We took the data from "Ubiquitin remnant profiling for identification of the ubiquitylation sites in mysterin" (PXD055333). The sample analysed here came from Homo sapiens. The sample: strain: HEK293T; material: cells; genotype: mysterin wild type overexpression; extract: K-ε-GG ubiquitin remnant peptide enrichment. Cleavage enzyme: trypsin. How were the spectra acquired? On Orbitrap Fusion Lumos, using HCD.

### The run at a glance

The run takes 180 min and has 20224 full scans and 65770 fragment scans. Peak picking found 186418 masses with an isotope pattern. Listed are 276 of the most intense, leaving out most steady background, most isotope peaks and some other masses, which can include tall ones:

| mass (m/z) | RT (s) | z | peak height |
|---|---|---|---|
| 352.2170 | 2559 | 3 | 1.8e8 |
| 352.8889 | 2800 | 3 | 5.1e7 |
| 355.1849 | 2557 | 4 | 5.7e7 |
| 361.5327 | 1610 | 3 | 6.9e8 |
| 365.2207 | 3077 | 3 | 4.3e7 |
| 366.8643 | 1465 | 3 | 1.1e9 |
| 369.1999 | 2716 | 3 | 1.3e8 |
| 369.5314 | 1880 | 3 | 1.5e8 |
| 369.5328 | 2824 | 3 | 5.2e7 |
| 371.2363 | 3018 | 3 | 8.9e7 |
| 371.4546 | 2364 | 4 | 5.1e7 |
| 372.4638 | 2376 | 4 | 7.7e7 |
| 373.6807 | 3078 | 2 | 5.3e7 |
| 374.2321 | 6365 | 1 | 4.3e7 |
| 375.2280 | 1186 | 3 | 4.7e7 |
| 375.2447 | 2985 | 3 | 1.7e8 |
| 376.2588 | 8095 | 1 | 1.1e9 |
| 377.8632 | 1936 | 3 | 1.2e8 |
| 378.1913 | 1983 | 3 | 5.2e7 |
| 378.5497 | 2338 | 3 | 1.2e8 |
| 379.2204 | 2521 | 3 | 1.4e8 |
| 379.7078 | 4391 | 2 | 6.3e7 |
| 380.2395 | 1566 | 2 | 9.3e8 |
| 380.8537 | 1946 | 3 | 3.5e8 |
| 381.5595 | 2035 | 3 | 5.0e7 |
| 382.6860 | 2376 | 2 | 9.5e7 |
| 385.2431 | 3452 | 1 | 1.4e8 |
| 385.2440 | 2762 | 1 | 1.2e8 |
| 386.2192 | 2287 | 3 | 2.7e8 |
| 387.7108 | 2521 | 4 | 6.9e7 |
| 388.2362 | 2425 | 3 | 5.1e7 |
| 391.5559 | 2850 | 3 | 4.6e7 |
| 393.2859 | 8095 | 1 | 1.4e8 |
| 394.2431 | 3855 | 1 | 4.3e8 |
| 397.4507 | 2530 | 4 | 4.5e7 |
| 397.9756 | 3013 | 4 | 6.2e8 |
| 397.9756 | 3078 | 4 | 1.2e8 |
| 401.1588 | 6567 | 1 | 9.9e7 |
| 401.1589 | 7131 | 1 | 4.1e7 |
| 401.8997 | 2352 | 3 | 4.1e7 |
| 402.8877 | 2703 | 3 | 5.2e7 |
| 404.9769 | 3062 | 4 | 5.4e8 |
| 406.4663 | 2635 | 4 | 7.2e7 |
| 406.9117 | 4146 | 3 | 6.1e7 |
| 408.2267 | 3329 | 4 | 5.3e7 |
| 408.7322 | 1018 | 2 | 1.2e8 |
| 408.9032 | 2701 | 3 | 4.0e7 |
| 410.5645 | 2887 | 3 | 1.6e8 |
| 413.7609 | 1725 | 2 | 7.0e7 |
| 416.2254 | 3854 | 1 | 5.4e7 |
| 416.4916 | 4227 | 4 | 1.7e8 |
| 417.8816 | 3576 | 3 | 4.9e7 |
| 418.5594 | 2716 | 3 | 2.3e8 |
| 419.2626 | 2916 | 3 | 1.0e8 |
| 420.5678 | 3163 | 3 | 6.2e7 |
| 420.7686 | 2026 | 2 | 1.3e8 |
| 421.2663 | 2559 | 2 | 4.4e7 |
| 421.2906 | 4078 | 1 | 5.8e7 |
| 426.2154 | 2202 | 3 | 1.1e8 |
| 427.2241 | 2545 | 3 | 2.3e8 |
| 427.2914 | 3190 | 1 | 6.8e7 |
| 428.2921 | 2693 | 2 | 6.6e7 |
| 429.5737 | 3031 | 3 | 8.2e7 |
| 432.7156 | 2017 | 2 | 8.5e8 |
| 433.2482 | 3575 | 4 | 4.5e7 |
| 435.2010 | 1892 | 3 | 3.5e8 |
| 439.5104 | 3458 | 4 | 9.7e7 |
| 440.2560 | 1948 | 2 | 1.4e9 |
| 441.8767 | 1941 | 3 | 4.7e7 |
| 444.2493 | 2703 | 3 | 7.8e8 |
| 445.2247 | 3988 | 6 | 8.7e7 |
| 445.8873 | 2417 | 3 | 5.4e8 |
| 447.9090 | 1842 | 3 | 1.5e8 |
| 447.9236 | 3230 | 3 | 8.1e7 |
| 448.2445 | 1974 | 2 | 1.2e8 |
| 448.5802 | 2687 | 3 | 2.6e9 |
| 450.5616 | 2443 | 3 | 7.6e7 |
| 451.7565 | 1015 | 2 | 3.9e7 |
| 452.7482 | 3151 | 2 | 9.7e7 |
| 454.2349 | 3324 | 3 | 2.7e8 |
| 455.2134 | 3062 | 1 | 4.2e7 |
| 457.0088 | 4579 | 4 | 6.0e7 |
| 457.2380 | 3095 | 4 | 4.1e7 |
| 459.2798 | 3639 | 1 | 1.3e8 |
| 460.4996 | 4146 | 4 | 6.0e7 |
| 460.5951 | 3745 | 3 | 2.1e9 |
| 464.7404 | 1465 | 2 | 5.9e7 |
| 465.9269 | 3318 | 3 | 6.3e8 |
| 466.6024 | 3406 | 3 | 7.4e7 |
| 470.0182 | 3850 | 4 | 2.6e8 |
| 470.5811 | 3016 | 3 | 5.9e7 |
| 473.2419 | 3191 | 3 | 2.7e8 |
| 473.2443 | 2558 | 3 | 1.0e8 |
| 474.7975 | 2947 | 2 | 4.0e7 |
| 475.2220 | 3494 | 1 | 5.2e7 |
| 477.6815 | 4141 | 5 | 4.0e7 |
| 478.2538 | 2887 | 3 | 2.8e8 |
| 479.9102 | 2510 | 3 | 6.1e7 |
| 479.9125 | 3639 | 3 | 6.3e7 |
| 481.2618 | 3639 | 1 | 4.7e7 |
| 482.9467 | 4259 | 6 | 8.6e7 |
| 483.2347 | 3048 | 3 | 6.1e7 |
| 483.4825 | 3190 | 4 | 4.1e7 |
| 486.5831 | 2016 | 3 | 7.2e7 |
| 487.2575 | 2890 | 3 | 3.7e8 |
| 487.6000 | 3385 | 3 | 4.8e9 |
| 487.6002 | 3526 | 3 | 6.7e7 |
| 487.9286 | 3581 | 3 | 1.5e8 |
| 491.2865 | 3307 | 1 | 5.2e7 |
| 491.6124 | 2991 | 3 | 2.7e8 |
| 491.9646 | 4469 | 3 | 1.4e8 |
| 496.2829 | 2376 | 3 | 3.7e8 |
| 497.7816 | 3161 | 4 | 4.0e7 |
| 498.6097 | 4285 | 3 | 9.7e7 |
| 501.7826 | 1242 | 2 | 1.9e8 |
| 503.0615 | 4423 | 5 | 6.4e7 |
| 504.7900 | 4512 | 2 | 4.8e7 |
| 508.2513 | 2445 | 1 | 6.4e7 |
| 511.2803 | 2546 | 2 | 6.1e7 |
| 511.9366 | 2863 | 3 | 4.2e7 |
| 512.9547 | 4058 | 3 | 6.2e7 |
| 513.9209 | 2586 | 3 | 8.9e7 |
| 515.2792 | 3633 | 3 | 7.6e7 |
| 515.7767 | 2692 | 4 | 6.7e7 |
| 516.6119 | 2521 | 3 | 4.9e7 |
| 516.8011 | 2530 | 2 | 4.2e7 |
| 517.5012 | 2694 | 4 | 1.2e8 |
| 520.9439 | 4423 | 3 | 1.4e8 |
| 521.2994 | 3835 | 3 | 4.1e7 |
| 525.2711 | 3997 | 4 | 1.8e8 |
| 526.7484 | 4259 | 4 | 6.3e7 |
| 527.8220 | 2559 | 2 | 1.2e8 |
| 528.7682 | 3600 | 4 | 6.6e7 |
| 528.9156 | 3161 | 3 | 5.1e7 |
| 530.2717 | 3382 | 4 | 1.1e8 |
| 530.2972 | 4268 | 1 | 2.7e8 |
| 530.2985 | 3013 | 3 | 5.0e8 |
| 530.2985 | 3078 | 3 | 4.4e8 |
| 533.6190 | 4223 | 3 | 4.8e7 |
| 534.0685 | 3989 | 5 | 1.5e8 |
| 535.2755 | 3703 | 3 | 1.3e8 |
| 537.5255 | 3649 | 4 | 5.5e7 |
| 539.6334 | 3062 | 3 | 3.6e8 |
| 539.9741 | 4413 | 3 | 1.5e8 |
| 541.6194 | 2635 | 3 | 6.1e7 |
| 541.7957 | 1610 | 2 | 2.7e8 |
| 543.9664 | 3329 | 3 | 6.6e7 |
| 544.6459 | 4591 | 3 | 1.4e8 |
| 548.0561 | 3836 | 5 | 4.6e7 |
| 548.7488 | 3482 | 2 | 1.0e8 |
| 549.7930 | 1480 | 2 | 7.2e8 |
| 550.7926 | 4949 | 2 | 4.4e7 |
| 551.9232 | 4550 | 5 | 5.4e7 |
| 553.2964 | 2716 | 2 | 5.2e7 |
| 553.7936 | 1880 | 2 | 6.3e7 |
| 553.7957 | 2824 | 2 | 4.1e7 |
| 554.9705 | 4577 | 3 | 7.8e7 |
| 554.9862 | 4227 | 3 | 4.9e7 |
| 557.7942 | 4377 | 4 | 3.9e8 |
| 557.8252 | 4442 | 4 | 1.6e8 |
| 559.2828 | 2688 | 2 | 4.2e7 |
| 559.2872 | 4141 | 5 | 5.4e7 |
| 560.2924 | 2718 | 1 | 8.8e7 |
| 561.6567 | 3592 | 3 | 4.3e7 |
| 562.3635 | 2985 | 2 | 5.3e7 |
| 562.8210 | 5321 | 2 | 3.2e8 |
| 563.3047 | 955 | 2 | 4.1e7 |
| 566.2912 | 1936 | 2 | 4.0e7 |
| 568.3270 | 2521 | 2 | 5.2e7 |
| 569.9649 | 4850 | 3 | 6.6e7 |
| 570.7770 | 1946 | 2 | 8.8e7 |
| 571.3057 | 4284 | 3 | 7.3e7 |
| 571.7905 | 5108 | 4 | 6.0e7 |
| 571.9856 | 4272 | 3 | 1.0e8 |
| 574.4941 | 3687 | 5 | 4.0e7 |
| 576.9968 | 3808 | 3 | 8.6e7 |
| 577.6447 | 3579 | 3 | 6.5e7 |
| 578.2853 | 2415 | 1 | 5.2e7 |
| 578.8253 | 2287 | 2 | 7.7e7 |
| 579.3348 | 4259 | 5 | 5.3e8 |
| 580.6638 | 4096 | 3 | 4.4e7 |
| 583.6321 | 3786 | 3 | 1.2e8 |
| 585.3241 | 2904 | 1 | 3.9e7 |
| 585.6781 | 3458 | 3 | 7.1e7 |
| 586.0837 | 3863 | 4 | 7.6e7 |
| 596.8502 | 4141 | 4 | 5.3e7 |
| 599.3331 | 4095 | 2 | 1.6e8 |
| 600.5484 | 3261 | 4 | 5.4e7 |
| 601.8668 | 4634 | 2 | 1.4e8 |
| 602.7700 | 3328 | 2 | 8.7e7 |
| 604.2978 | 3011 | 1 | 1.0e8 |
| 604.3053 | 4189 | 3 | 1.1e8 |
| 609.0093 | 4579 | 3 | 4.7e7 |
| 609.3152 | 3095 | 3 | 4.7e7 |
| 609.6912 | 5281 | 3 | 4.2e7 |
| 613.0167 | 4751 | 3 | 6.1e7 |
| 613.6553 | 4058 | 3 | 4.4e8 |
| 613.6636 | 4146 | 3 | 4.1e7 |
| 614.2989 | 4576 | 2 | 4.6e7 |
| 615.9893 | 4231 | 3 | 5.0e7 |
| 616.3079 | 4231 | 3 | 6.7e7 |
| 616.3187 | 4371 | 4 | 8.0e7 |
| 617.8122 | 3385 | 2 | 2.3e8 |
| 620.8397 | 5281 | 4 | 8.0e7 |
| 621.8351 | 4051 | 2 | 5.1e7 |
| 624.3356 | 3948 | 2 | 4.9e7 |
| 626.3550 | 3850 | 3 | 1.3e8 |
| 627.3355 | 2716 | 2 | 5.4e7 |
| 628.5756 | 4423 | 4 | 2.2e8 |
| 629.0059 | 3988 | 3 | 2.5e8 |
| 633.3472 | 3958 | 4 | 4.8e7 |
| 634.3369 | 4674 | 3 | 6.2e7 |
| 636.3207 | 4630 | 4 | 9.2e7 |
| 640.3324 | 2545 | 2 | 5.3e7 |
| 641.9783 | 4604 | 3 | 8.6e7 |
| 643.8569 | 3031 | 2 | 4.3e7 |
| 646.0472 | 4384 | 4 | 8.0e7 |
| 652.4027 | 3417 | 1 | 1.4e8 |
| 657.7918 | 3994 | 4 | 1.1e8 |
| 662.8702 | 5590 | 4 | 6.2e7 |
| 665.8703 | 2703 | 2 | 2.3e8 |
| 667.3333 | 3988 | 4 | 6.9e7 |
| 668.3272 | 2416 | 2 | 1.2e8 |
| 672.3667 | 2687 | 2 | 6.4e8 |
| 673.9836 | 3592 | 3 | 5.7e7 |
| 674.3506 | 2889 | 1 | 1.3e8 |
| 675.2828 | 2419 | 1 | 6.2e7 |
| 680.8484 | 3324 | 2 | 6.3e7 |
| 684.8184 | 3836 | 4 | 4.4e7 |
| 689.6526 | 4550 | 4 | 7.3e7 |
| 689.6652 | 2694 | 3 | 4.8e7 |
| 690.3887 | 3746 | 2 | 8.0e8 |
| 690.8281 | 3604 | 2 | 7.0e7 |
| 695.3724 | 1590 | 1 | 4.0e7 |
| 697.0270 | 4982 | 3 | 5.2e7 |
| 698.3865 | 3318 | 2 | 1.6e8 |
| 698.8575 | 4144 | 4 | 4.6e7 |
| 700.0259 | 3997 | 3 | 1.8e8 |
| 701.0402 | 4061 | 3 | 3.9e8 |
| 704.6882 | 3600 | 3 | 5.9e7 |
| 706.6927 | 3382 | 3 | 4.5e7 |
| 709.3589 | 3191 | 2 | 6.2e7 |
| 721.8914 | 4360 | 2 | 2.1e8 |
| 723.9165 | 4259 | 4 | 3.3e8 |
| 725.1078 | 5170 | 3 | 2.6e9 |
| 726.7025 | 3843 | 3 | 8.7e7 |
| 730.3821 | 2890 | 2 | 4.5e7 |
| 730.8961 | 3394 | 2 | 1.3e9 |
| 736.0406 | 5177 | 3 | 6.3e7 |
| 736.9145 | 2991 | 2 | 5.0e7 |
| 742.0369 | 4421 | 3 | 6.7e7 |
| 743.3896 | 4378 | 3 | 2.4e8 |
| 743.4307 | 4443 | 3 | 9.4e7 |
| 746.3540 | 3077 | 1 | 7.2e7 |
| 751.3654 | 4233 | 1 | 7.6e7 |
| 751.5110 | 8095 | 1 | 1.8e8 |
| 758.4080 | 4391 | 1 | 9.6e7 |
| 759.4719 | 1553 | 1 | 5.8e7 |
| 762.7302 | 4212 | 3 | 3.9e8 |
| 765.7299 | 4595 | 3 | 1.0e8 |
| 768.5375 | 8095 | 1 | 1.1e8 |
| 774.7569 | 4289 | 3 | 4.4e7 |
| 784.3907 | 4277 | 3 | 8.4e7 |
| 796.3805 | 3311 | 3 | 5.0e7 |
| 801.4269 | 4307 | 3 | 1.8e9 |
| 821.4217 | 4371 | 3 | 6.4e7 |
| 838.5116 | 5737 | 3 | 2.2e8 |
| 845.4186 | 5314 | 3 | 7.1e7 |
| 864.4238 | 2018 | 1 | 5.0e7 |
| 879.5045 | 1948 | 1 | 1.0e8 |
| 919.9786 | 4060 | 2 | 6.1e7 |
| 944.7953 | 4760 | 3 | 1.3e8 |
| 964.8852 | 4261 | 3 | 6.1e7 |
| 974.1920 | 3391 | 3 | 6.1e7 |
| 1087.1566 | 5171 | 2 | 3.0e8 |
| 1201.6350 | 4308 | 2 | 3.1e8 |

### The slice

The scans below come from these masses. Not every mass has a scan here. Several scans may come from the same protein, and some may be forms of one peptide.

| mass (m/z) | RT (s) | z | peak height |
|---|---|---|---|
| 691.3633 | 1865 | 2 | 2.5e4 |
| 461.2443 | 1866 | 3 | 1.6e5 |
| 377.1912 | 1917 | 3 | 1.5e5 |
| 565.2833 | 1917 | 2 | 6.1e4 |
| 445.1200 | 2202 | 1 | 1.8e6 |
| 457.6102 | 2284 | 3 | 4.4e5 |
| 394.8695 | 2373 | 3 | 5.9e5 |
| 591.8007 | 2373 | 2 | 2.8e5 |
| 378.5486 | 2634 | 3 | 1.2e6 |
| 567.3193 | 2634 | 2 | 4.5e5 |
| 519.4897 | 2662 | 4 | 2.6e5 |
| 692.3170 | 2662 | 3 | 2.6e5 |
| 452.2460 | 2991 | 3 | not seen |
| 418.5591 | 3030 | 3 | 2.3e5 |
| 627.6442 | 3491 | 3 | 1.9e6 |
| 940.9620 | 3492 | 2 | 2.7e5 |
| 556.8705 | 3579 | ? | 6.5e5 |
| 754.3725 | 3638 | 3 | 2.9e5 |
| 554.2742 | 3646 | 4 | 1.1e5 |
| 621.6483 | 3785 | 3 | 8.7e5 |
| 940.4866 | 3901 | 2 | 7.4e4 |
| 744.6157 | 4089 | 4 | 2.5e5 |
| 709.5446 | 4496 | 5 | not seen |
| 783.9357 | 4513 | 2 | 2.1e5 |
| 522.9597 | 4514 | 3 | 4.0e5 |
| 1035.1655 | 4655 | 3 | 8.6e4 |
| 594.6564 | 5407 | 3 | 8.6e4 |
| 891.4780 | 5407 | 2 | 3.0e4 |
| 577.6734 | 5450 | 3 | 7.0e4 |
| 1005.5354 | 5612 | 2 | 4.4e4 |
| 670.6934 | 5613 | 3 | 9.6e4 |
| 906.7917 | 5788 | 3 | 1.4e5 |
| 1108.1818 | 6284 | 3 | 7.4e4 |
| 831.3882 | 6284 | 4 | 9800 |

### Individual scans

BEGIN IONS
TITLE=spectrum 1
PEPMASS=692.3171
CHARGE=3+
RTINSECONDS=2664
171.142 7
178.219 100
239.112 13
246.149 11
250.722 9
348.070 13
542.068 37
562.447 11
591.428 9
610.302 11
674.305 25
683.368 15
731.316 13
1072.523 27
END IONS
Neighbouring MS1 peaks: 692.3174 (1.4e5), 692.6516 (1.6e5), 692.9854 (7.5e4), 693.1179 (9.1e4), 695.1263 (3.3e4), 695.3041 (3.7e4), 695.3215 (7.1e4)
ID: THSQGGYGSQGYK[GG]YNWK, probable
Ions assigned:
- y7, 1072.523
- b2, 239.112
- b7, 731.316
- y4, 610.302

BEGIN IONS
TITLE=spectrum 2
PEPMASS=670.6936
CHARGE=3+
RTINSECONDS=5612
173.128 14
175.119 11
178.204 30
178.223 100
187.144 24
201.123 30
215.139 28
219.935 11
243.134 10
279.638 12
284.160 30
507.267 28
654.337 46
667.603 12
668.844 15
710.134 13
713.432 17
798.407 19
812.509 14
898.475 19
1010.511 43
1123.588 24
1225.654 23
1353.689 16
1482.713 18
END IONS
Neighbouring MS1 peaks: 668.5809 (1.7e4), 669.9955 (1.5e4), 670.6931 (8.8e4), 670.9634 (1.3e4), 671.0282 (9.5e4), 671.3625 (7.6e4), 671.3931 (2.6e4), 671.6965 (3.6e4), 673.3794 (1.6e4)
ID: LTSLLEETLNK[GG]FNFAR, confident
Ions assigned:
- y5, 654.337
- y7, 1010.511
- internal-SL, 201.123
- b3-18, 284.160
- y4, 507.267
- b2, 215.139
- y8, 1123.588
- a2, 187.144
- y14^2, 898.475
- y12^2, 798.407
- y11, 1482.713
- y10, 1353.689
- y10-17^2, 668.844
- internal-SL-28, 173.128
- y1, 175.119
- internal-LE, 243.134

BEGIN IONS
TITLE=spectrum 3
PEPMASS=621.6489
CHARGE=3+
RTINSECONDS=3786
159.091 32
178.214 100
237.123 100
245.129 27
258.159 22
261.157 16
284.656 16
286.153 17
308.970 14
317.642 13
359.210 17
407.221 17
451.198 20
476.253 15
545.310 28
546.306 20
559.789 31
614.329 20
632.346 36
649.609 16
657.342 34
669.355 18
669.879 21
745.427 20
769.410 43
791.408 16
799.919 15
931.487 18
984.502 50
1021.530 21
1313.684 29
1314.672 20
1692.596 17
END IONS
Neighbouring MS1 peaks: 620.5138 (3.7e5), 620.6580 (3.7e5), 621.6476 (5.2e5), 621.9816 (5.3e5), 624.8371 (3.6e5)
ID: TYWVSK[GG]GSAFSTSISK, probable
Ions assigned:
- a2, 237.123
- y10, 984.502
- y7, 769.410
- y12^2, 657.342
- Imm-W, 159.091
- y12, 1313.684
- b3, 451.198
- y14-17^2, 791.408
- y14^2, 799.919

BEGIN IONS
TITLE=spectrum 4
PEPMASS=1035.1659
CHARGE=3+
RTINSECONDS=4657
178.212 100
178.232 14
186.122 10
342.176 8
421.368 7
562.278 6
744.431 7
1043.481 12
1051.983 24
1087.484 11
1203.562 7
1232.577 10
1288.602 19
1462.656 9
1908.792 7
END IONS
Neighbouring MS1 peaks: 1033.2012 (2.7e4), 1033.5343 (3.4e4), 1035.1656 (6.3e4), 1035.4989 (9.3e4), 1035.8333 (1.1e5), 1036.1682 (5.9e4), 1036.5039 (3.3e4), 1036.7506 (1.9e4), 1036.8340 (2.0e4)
ID: NVQSVITTSAPNK[GG]GMEEGEDNLLC[Carbamidomethyl]NLR, possible
Ions assigned:
- y17^2, 1051.983
- y22^2, 1288.602
- y17-17^2, 1043.481
- y18^2, 1087.484
- a2, 186.122
- b3, 342.176
- y10, 1203.562
- y4, 562.278

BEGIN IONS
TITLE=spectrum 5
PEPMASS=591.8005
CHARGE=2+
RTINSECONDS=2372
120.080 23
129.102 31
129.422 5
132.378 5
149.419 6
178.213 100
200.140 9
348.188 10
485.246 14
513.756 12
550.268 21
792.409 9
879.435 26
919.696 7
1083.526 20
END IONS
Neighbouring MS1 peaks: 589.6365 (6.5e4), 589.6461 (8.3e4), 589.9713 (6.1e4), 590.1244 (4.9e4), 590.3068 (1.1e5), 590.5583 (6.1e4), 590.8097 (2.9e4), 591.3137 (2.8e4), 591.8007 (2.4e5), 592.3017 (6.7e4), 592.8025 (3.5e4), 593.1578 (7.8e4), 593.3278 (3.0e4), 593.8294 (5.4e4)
ID: VGFSK[GG]AMSNK, confident
Ions assigned:
- a2, 129.102
- y7, 879.435
- Imm-F, 120.080
- y5, 550.268
- y9, 1083.526
- y8^2, 513.756
- y3, 348.188
- y6, 792.409

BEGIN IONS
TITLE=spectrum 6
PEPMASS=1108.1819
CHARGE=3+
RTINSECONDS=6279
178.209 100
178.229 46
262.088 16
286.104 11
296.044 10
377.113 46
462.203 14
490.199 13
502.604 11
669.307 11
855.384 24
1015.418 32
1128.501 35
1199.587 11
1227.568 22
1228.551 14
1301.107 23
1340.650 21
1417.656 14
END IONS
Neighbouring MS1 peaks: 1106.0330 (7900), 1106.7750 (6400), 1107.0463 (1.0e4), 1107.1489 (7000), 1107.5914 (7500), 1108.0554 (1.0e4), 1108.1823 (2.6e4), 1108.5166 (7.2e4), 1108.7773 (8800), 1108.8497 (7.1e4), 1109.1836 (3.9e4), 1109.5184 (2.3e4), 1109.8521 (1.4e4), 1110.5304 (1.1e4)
ID: TC[Carbamidomethyl]DISFSDPDDLLNFK[GG]LVIC[Carbamidomethyl]PDEGFYK, probable
Ions assigned:
- b3, 377.113
- y9, 1128.501
- y8, 1015.418
- y7, 855.384
- y10, 1227.568
- y11, 1340.650
- b2, 262.088
- a4, 462.203
- b4, 490.199

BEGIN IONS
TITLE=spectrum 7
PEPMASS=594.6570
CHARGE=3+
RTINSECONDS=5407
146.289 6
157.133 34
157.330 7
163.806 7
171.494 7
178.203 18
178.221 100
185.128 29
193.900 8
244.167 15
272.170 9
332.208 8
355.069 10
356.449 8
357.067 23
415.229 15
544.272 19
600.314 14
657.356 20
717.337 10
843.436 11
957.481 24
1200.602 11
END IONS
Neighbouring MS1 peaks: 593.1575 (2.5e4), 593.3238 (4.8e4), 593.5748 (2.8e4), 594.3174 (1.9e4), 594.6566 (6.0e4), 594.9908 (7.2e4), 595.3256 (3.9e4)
ID: ALVDALK[GG]NWIEGNPK, confident
Ions assigned:
- a2, 157.133
- b2, 185.128
- y8, 957.481
- y6, 657.356
- y5, 544.272
- y2, 244.167
- y4, 415.229
- y9^2, 600.314
- y7, 843.436

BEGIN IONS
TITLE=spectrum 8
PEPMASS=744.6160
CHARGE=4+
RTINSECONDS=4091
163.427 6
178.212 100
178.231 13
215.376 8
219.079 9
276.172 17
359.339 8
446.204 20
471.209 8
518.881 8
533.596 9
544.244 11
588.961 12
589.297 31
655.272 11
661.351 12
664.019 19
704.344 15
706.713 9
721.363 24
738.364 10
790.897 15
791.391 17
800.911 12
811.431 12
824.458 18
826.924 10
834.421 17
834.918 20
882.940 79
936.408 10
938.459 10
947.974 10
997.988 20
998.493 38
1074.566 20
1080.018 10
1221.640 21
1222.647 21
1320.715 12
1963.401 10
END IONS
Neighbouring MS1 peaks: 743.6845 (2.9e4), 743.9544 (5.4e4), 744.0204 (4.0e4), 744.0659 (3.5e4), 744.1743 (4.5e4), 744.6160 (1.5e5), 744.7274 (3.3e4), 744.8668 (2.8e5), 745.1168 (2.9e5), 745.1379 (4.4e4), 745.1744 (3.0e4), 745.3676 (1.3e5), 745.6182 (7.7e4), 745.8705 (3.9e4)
ID: FKPAYNPYTEPSMEVFSYHQGLK[GG]K, possible; or FKPAYNPYTEPSMEVFSYHQGLKK[GG], unlikely
Ions assigned, assuming the first:
- y14^2, 882.940
- y16^2 13C, 998.493
- b6, 721.363
- y9 13C, 1222.647
- y9, 1221.640
- y13^2 13C, 834.918
- y16^2, 997.988
- internal-PAYN, 446.204
- y8, 1074.566
- y6, 824.458
- b2, 276.172
- y13^2, 834.421
- y12^2, 790.897
- b6-17, 704.344
- y10, 1320.715
- y14^3, 588.961
- internal-PSMEV, 544.244
- y15-18^2, 938.459

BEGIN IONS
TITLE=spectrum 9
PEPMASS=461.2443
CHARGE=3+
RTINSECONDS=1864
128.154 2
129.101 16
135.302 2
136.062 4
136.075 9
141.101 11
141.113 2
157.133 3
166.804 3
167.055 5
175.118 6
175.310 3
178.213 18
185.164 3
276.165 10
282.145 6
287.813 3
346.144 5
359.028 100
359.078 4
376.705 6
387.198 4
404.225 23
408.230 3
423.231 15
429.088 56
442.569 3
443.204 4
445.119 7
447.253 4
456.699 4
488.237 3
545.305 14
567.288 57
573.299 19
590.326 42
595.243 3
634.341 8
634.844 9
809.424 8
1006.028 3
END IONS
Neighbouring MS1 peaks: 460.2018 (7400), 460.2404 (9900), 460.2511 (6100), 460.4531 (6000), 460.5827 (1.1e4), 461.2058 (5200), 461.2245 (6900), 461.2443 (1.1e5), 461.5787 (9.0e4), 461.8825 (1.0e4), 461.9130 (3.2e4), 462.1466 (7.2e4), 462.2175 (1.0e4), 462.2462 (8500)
ID: RESSLK[GG]YQTR, confident
Ions assigned:
- y4, 567.288
- y3, 404.225
- b5, 573.299
- a5, 545.305
- y2, 276.165
- Imm-Y, 136.075
- y5, 809.424
- y1, 175.118
- y3-17, 387.198

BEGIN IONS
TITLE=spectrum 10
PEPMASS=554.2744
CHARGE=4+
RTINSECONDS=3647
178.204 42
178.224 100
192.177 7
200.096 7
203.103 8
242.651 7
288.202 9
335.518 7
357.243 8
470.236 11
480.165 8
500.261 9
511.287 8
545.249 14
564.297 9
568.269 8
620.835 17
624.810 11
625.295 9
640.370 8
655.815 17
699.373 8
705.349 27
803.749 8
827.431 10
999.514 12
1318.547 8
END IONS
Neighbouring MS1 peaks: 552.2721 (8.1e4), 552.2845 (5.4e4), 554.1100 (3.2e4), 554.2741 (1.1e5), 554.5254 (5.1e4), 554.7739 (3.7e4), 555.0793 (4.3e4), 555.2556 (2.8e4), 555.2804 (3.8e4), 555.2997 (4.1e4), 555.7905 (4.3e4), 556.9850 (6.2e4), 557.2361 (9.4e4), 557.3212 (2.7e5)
ID: ALNEAC[Carbamidomethyl]ESVIQTAC[Carbamidomethyl]K[GG]HIR, probable
Ions assigned:
- y9^2, 620.835
- y7, 999.514
- y5, 827.431
- y7^2, 500.261
- y2, 288.202
- y8^2, 564.297

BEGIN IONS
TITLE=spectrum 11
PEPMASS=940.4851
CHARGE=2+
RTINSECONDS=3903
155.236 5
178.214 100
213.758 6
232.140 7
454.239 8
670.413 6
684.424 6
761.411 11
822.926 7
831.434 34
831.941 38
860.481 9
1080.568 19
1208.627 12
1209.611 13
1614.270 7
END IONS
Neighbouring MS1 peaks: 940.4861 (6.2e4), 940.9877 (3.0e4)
ID: AFPNK[GG]QGYVLSSIEGR, probable
Ions assigned:
- y14^2 13C, 831.941
- y14^2, 831.434
- y10, 1080.568
- y11, 1208.627
- y7, 761.411
- y8, 860.481
- internal-PNK[GG], 454.239
- y14-17^2, 822.926
- y2, 232.140

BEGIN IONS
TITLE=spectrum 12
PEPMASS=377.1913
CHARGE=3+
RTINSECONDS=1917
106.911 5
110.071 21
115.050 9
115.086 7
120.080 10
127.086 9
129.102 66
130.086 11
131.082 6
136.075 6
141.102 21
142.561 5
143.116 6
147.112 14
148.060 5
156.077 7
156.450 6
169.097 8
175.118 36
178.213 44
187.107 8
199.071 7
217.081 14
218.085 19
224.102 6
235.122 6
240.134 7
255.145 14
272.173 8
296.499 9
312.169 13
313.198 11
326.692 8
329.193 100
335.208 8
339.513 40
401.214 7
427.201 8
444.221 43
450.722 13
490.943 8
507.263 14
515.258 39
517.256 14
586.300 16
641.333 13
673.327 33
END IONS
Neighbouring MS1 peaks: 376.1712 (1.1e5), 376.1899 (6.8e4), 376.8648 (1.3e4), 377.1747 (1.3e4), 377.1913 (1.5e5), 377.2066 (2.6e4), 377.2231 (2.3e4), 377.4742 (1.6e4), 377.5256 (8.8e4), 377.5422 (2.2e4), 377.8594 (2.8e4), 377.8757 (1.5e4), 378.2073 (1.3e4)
ID: VDK[GG]SAADGPR, confident
Ions assigned:
- y3, 329.193
- y4, 444.221
- y5, 515.258
- y1, 175.118
- y7, 673.327
- y6, 586.300
- y2-17, 255.145
- y3-17, 312.169
- y2, 272.173
- a2, 187.107
- internal-K[GG]SA, 401.214

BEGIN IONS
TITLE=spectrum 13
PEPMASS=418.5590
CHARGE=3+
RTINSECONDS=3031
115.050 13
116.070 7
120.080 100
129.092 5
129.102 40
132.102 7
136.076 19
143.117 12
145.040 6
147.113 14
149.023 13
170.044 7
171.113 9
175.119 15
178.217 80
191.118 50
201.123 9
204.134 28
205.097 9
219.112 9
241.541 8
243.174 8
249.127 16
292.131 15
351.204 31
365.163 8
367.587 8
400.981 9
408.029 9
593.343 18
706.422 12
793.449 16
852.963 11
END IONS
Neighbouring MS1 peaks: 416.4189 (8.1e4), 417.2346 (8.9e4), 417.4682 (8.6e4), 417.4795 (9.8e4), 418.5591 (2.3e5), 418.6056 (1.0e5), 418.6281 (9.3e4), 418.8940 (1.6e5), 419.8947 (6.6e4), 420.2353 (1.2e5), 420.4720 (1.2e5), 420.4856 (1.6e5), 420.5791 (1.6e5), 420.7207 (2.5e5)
ID: AFGGQSLK[GG]FGK, confident
Ions assigned:
- Imm-F, 120.080
- a2, 191.118
- y1-18, 129.102
- y3, 351.204
- y2, 204.134
- y4, 593.343
- y6, 793.449
- y1, 147.113
- internal-GG, 115.050
- y5, 706.422
- b2, 219.112
- internal-SL, 201.123
- internal-FG, 205.097

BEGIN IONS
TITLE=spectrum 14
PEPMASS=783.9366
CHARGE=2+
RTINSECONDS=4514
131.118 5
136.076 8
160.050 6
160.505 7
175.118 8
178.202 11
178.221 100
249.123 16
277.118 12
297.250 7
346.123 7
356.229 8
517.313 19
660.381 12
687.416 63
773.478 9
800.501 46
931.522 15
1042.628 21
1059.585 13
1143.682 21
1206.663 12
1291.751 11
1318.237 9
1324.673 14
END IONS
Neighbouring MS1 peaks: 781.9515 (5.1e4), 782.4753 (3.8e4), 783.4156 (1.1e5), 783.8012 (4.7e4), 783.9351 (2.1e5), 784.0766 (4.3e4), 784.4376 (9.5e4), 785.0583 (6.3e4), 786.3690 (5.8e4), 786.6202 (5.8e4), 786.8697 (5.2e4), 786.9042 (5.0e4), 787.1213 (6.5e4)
ID: EFFTK[GG]LGITQLR, confident
Ions assigned:
- y6, 687.416
- y7, 800.501
- y8, 1042.628
- y9, 1143.682
- y4, 517.313
- a2, 249.123
- b2, 277.118
- internal-K[GG]L, 356.229
- y1, 175.118

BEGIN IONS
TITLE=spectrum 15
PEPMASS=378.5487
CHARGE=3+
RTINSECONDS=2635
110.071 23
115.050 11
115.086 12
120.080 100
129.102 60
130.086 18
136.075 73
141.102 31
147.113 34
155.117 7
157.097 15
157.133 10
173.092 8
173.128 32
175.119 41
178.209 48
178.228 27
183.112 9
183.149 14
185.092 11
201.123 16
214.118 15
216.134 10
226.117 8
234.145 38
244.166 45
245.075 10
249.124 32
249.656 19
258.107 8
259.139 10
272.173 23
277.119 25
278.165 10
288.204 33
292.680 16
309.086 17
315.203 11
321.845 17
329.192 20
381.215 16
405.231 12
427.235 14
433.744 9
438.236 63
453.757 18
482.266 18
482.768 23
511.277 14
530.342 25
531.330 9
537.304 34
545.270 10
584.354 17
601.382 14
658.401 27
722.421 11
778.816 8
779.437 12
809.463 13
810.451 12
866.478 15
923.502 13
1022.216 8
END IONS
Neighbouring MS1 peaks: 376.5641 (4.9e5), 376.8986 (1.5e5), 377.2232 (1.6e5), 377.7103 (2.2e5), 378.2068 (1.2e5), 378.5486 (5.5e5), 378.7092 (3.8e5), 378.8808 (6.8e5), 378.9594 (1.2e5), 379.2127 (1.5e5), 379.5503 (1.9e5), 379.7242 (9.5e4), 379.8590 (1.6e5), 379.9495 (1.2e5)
ID: LPSGK[GG]VGFSK, confident
Ions assigned:
- Imm-F, 120.080
- y4, 438.236
- y1-18, 129.102
- y2, 234.145
- y1, 147.113
- y5, 537.304
- y1-17, 130.086
- y3, 381.215
- a2, 183.149
- y8, 923.502
- y6, 779.437
- y2-18, 216.134

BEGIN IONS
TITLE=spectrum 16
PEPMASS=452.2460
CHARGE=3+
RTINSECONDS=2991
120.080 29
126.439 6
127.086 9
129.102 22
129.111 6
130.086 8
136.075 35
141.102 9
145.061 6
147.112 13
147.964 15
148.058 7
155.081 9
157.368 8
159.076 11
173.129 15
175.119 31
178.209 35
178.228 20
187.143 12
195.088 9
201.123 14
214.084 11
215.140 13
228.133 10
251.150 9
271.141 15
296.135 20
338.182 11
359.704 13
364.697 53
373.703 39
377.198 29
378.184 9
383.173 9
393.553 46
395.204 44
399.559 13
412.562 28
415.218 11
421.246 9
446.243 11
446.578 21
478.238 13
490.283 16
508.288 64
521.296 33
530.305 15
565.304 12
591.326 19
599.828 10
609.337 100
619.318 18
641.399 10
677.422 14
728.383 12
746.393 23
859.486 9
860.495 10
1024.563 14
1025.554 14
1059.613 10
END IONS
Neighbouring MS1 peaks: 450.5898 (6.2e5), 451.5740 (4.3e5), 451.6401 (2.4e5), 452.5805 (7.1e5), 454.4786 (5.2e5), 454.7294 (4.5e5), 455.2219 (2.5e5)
ID: TGHSLLHTLYGR, confident
Ions assigned:
- b6, 609.337
- y4, 508.288
- b7-18^2, 364.697
- y3, 395.204
- b7^2, 373.703
- Imm-Y, 136.075
- y9-18^2, 521.296
- y1, 175.119
- b7, 746.393
- p-17^3, 446.578
- b3, 296.135
- b6-18, 591.326
- internal-SL-28, 173.129
- y9^2, 530.305
- internal-SL, 201.123
- y10^3, 399.559
- internal-TL, 215.140
- b5-18, 478.238
- internal-TL-28, 187.143
- b7-18, 728.383
- b8-18^2, 415.218
- internal-HSL, 338.182
- b2, 159.076
- p-18^3, 446.243
- y7 13C, 860.495
- y9, 1059.613
- internal-GH, 195.088
- b4, 383.173
- y7, 859.486
- y7-18^2, 421.246
- internal-LH, 251.150
- y3-17, 378.184

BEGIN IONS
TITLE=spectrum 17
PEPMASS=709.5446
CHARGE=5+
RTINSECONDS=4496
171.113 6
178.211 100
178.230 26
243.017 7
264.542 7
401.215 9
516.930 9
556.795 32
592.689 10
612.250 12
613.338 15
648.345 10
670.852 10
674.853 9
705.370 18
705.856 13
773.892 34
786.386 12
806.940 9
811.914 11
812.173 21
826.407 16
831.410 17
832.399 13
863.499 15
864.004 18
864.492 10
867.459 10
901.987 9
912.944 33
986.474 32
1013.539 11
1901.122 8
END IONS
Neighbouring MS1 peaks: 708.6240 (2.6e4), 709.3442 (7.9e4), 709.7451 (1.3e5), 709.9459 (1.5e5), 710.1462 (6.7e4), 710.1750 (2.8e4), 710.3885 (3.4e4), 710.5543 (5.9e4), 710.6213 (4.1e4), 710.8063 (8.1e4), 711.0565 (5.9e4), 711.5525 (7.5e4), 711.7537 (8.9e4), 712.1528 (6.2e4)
ID: LK[GG]YQHTGAVLDC[Carbamidomethyl]AFYDPTHAWSGGLDHQLK at M+1, probable
Ions assigned:
- y14^2, 773.892
- y16^2, 912.944
- b9^2, 556.795
- y17^2, 986.474
- y15^2, 831.410
- b10^2, 613.338
- b13^2, 786.386
- b11^2, 670.852
- y8, 867.459

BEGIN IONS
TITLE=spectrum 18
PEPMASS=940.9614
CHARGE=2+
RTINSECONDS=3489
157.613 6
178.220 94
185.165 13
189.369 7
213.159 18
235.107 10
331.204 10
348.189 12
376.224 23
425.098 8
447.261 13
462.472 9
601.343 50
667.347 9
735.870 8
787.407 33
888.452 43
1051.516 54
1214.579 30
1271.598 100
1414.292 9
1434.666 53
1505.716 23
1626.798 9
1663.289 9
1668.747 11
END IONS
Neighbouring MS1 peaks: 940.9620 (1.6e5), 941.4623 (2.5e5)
ID: VLYAYGYYTGEPSK[GG]R, confident
Ions assigned:
- y10, 1271.598
- y8, 1051.516
- y11, 1434.666
- y4, 601.343
- y7, 888.452
- y6, 787.407
- y9, 1214.579
- y12, 1505.716
- b3, 376.224
- b2, 213.159
- a2, 185.165
- b4, 447.261
- y13, 1668.747
- internal-YA, 235.107
- b6, 667.347

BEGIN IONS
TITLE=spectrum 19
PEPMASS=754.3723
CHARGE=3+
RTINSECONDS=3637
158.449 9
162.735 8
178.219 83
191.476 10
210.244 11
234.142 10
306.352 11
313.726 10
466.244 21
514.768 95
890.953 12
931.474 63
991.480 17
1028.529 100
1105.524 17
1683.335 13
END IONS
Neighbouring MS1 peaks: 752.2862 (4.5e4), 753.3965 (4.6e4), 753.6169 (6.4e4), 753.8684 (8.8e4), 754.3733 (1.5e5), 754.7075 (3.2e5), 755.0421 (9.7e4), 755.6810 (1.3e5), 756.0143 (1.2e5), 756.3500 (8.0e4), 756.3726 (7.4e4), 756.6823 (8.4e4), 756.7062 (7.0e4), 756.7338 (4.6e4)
ID: TGSNEFK[GG]LNQPPEDGISSVK, possible
Ions assigned:
- y10, 1028.529
- y10^2, 514.768
- y9, 931.474
- y9^2, 466.244
- b9, 1105.524
- b8, 991.480

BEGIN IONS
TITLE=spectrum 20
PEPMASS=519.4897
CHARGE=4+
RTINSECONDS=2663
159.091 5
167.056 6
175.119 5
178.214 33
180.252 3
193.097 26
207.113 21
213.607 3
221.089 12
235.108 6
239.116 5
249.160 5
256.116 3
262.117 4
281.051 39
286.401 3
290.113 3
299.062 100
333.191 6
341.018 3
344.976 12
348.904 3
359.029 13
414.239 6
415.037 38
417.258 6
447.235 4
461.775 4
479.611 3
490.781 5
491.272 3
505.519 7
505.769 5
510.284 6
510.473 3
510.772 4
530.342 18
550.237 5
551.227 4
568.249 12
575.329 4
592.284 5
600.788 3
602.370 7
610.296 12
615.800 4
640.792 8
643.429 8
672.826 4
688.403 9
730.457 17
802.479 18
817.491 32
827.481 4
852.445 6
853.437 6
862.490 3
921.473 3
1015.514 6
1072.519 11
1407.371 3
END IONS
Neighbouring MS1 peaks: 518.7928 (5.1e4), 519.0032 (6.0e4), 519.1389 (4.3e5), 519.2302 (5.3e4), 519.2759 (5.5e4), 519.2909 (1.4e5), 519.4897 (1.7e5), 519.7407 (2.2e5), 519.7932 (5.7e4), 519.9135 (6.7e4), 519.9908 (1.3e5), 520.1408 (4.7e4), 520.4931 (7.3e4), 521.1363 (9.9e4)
Same neutral mass as scan 1, in a different charge state and at about the same time. Shared peaks include scan 1's b2, y4 and y7.
ID: THSQGGYGSQGYK[GG]YNWK, probable
Ions assigned:
- b6, 568.249
- y4, 610.296
- y7, 1072.519
- y2, 333.191
- y5, 852.445
- y6, 1015.514
- b2, 239.116
- y8-17^2, 592.284
- b6-18, 550.237
- Imm-W, 159.091
- y3, 447.235
- b6-17, 551.227
- y10^2, 672.826
- y8^2, 600.788
- b5^2, 256.116

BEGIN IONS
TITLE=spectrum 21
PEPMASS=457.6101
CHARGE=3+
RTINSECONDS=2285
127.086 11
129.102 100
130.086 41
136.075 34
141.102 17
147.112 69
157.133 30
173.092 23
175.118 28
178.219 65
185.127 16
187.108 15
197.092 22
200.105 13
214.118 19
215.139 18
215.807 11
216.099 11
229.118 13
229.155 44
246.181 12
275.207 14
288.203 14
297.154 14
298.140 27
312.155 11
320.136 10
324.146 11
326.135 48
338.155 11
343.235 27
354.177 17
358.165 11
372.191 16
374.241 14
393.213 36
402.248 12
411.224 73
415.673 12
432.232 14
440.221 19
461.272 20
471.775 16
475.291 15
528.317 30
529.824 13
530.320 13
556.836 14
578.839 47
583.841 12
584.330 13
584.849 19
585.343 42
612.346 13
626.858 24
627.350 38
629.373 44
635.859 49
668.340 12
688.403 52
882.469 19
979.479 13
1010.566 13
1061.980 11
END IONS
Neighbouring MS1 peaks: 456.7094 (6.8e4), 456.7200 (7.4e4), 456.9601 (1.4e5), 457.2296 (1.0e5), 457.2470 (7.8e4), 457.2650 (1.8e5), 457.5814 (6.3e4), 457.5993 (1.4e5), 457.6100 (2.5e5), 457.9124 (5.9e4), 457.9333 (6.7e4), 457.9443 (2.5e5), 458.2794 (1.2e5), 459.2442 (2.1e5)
ID: LAQKK[GG]PFTPVK, possible; or LAQK[GG]KPFTPVK, unlikely
Ions assigned, assuming the first:
- y1-18, 129.102
- y1, 147.112
- y6, 688.403
- y10^2, 629.373
- y2-17, 229.155
- y9-17^2, 585.343
- y1-17, 130.086
- a2, 157.133
- y3, 343.235
- y9-18^2, 584.849
- b2, 185.127
- b8-18, 1010.566
- y8^2, 529.824
- y2, 246.181

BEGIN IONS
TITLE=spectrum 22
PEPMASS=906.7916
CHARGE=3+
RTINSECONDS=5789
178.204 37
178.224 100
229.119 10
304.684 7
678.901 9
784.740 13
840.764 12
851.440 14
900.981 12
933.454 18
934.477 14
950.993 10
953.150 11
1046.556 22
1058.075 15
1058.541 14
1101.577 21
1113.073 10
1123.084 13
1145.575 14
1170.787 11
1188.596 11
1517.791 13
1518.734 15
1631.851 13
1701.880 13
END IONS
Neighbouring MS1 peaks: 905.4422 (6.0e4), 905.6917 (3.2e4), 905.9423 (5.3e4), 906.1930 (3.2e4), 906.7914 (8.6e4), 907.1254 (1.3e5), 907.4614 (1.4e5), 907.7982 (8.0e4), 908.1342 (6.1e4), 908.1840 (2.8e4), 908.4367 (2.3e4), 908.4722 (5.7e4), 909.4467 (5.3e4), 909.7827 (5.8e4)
ID: LDNSSSGASVVAIDNK[GG]IEQAMDLVK, probable; or LDNSSSGASVVAIDNKIEQAMDLVK[GG], unlikely
Ions assigned, assuming the first:
- y9, 1046.556
- y20^2, 1101.577
- y8, 933.454
- y19^2, 1058.075
- y14^2, 851.440
- y14, 1701.880
- y12, 1517.791
- y15^2, 900.981
- y22^2, 1188.596
- b2, 229.119

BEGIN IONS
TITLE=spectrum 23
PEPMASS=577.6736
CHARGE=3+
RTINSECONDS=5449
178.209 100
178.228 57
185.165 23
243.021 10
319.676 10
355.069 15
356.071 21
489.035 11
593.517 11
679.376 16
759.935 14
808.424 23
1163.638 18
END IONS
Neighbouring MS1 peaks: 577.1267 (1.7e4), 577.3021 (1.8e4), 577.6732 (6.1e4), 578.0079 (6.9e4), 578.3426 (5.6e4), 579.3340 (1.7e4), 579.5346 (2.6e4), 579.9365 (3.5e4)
ID: VLLK[GG]EILEQGLFSK, probable
Ions assigned:
- a2, 185.165
- y7, 808.424
- y10, 1163.638
- y6, 679.376
- y12^2, 759.935

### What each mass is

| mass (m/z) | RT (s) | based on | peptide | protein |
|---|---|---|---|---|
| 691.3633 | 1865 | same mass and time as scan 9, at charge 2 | RESSLK[GG]YQTR | BUB3 |
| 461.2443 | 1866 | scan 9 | RESSLK[GG]YQTR | BUB3 |
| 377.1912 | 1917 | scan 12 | VDK[GG]SAADGPR | FARSA |
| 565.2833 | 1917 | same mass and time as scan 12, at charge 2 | VDK[GG]SAADGPR | FARSA |
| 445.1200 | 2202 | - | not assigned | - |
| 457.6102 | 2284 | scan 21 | LAQKK[GG]PFTPVK (site uncertain) | FARSA |
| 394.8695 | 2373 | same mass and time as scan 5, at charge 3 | VGFSK[GG]AMSNK | FARSA |
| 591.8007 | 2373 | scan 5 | VGFSK[GG]AMSNK | FARSA |
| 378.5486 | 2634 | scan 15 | LPSGK[GG]VGFSK | FARSA |
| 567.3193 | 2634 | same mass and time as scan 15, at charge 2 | LPSGK[GG]VGFSK | FARSA |
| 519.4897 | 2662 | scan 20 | THSQGGYGSQGYK[GG]YNWK | FARSA |
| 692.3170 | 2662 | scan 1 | THSQGGYGSQGYK[GG]YNWK | FARSA |
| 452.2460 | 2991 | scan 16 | TGHSLLHTLYGR | SDHA |
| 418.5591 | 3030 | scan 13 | AFGGQSLK[GG]FGK | SDHA |
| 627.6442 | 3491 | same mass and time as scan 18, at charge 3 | VLYAYGYYTGEPSK[GG]R | MGST3 |
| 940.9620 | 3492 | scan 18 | VLYAYGYYTGEPSK[GG]R | MGST3 |
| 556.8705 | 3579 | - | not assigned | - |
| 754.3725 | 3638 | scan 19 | TGSNEFK[GG]LNQPPEDGISSVK (uncertain) | BUB3, if the peptide is right |
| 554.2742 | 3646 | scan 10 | ALNEAC[Carbamidomethyl]ESVIQTAC[Carbamidomethyl]K[GG]HIR | GLG1 |
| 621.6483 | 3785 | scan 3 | TYWVSK[GG]GSAFSTSISK | FARSA |
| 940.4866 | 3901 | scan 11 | AFPNK[GG]QGYVLSSIEGR | BUB3 |
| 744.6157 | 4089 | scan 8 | FKPAYNPYTEPSMEVFSYHQGLK[GG]K (site uncertain) | FARSA |
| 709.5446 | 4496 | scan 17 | LK[GG]YQHTGAVLDC[Carbamidomethyl]AFYDPTHAWSGGLDHQLK at M+1 | BUB3 |
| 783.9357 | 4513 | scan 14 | EFFTK[GG]LGITQLR | FARSA |
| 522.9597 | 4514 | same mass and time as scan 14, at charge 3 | EFFTK[GG]LGITQLR | FARSA |
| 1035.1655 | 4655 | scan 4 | NVQSVITTSAPNK[GG]GMEEGEDNLLC[Carbamidomethyl]NLR (uncertain) | INTS2, if the peptide is right |
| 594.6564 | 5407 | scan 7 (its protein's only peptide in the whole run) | ALVDALK[GG]NWIEGNPK | RIGI (rests on one peptide) |
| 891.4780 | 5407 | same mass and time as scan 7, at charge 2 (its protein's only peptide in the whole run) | ALVDALK[GG]NWIEGNPK | RIGI (rests on one peptide) |
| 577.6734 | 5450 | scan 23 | VLLK[GG]EILEQGLFSK | HTATIP2 |
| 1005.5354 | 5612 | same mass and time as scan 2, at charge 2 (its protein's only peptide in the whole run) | LTSLLEETLNK[GG]FNFAR | NRBP1 (rests on one peptide) |
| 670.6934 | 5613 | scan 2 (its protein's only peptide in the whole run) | LTSLLEETLNK[GG]FNFAR | NRBP1 (rests on one peptide) |
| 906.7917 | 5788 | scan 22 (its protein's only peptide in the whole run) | LDNSSSGASVVAIDNK[GG]IEQAMDLVK (site uncertain) | TSC22D1 (rests on one peptide) |
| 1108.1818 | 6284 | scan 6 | TC[Carbamidomethyl]DISFSDPDDLLNFK[GG]LVIC[Carbamidomethyl]PDEGFYK | UBE2M |
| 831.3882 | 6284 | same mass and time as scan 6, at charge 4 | TC[Carbamidomethyl]DISFSDPDDLLNFK[GG]LVIC[Carbamidomethyl]PDEGFYK | UBE2M |

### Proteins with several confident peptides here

- Scans 1, 3, 5, 8, 12, 14, 15, 20 and 21: 8 peptides of Phenylalanine--tRNA ligase alpha subunit (FARSA, Q9Y285). These scans cover residues 97-111, 115-124, 172-187, 299-315, 339-349 and 393-428 of its 508 residues.
- Scans 9, 11 and 17: 3 peptides of Mitotic checkpoint protein BUB3 (BUB3, O43684). These scans cover residues 51-80, 174-183 and 187-202 of its 328 residues. Scan 19 may belong here too.
- Scans 13 and 16: 2 peptides of Succinate dehydrogenase [ubiquinone] flavoprotein subunit, mitochondrial (SDHA, P31040). These scans cover residues 172-182 and 196-207 of its 664 residues.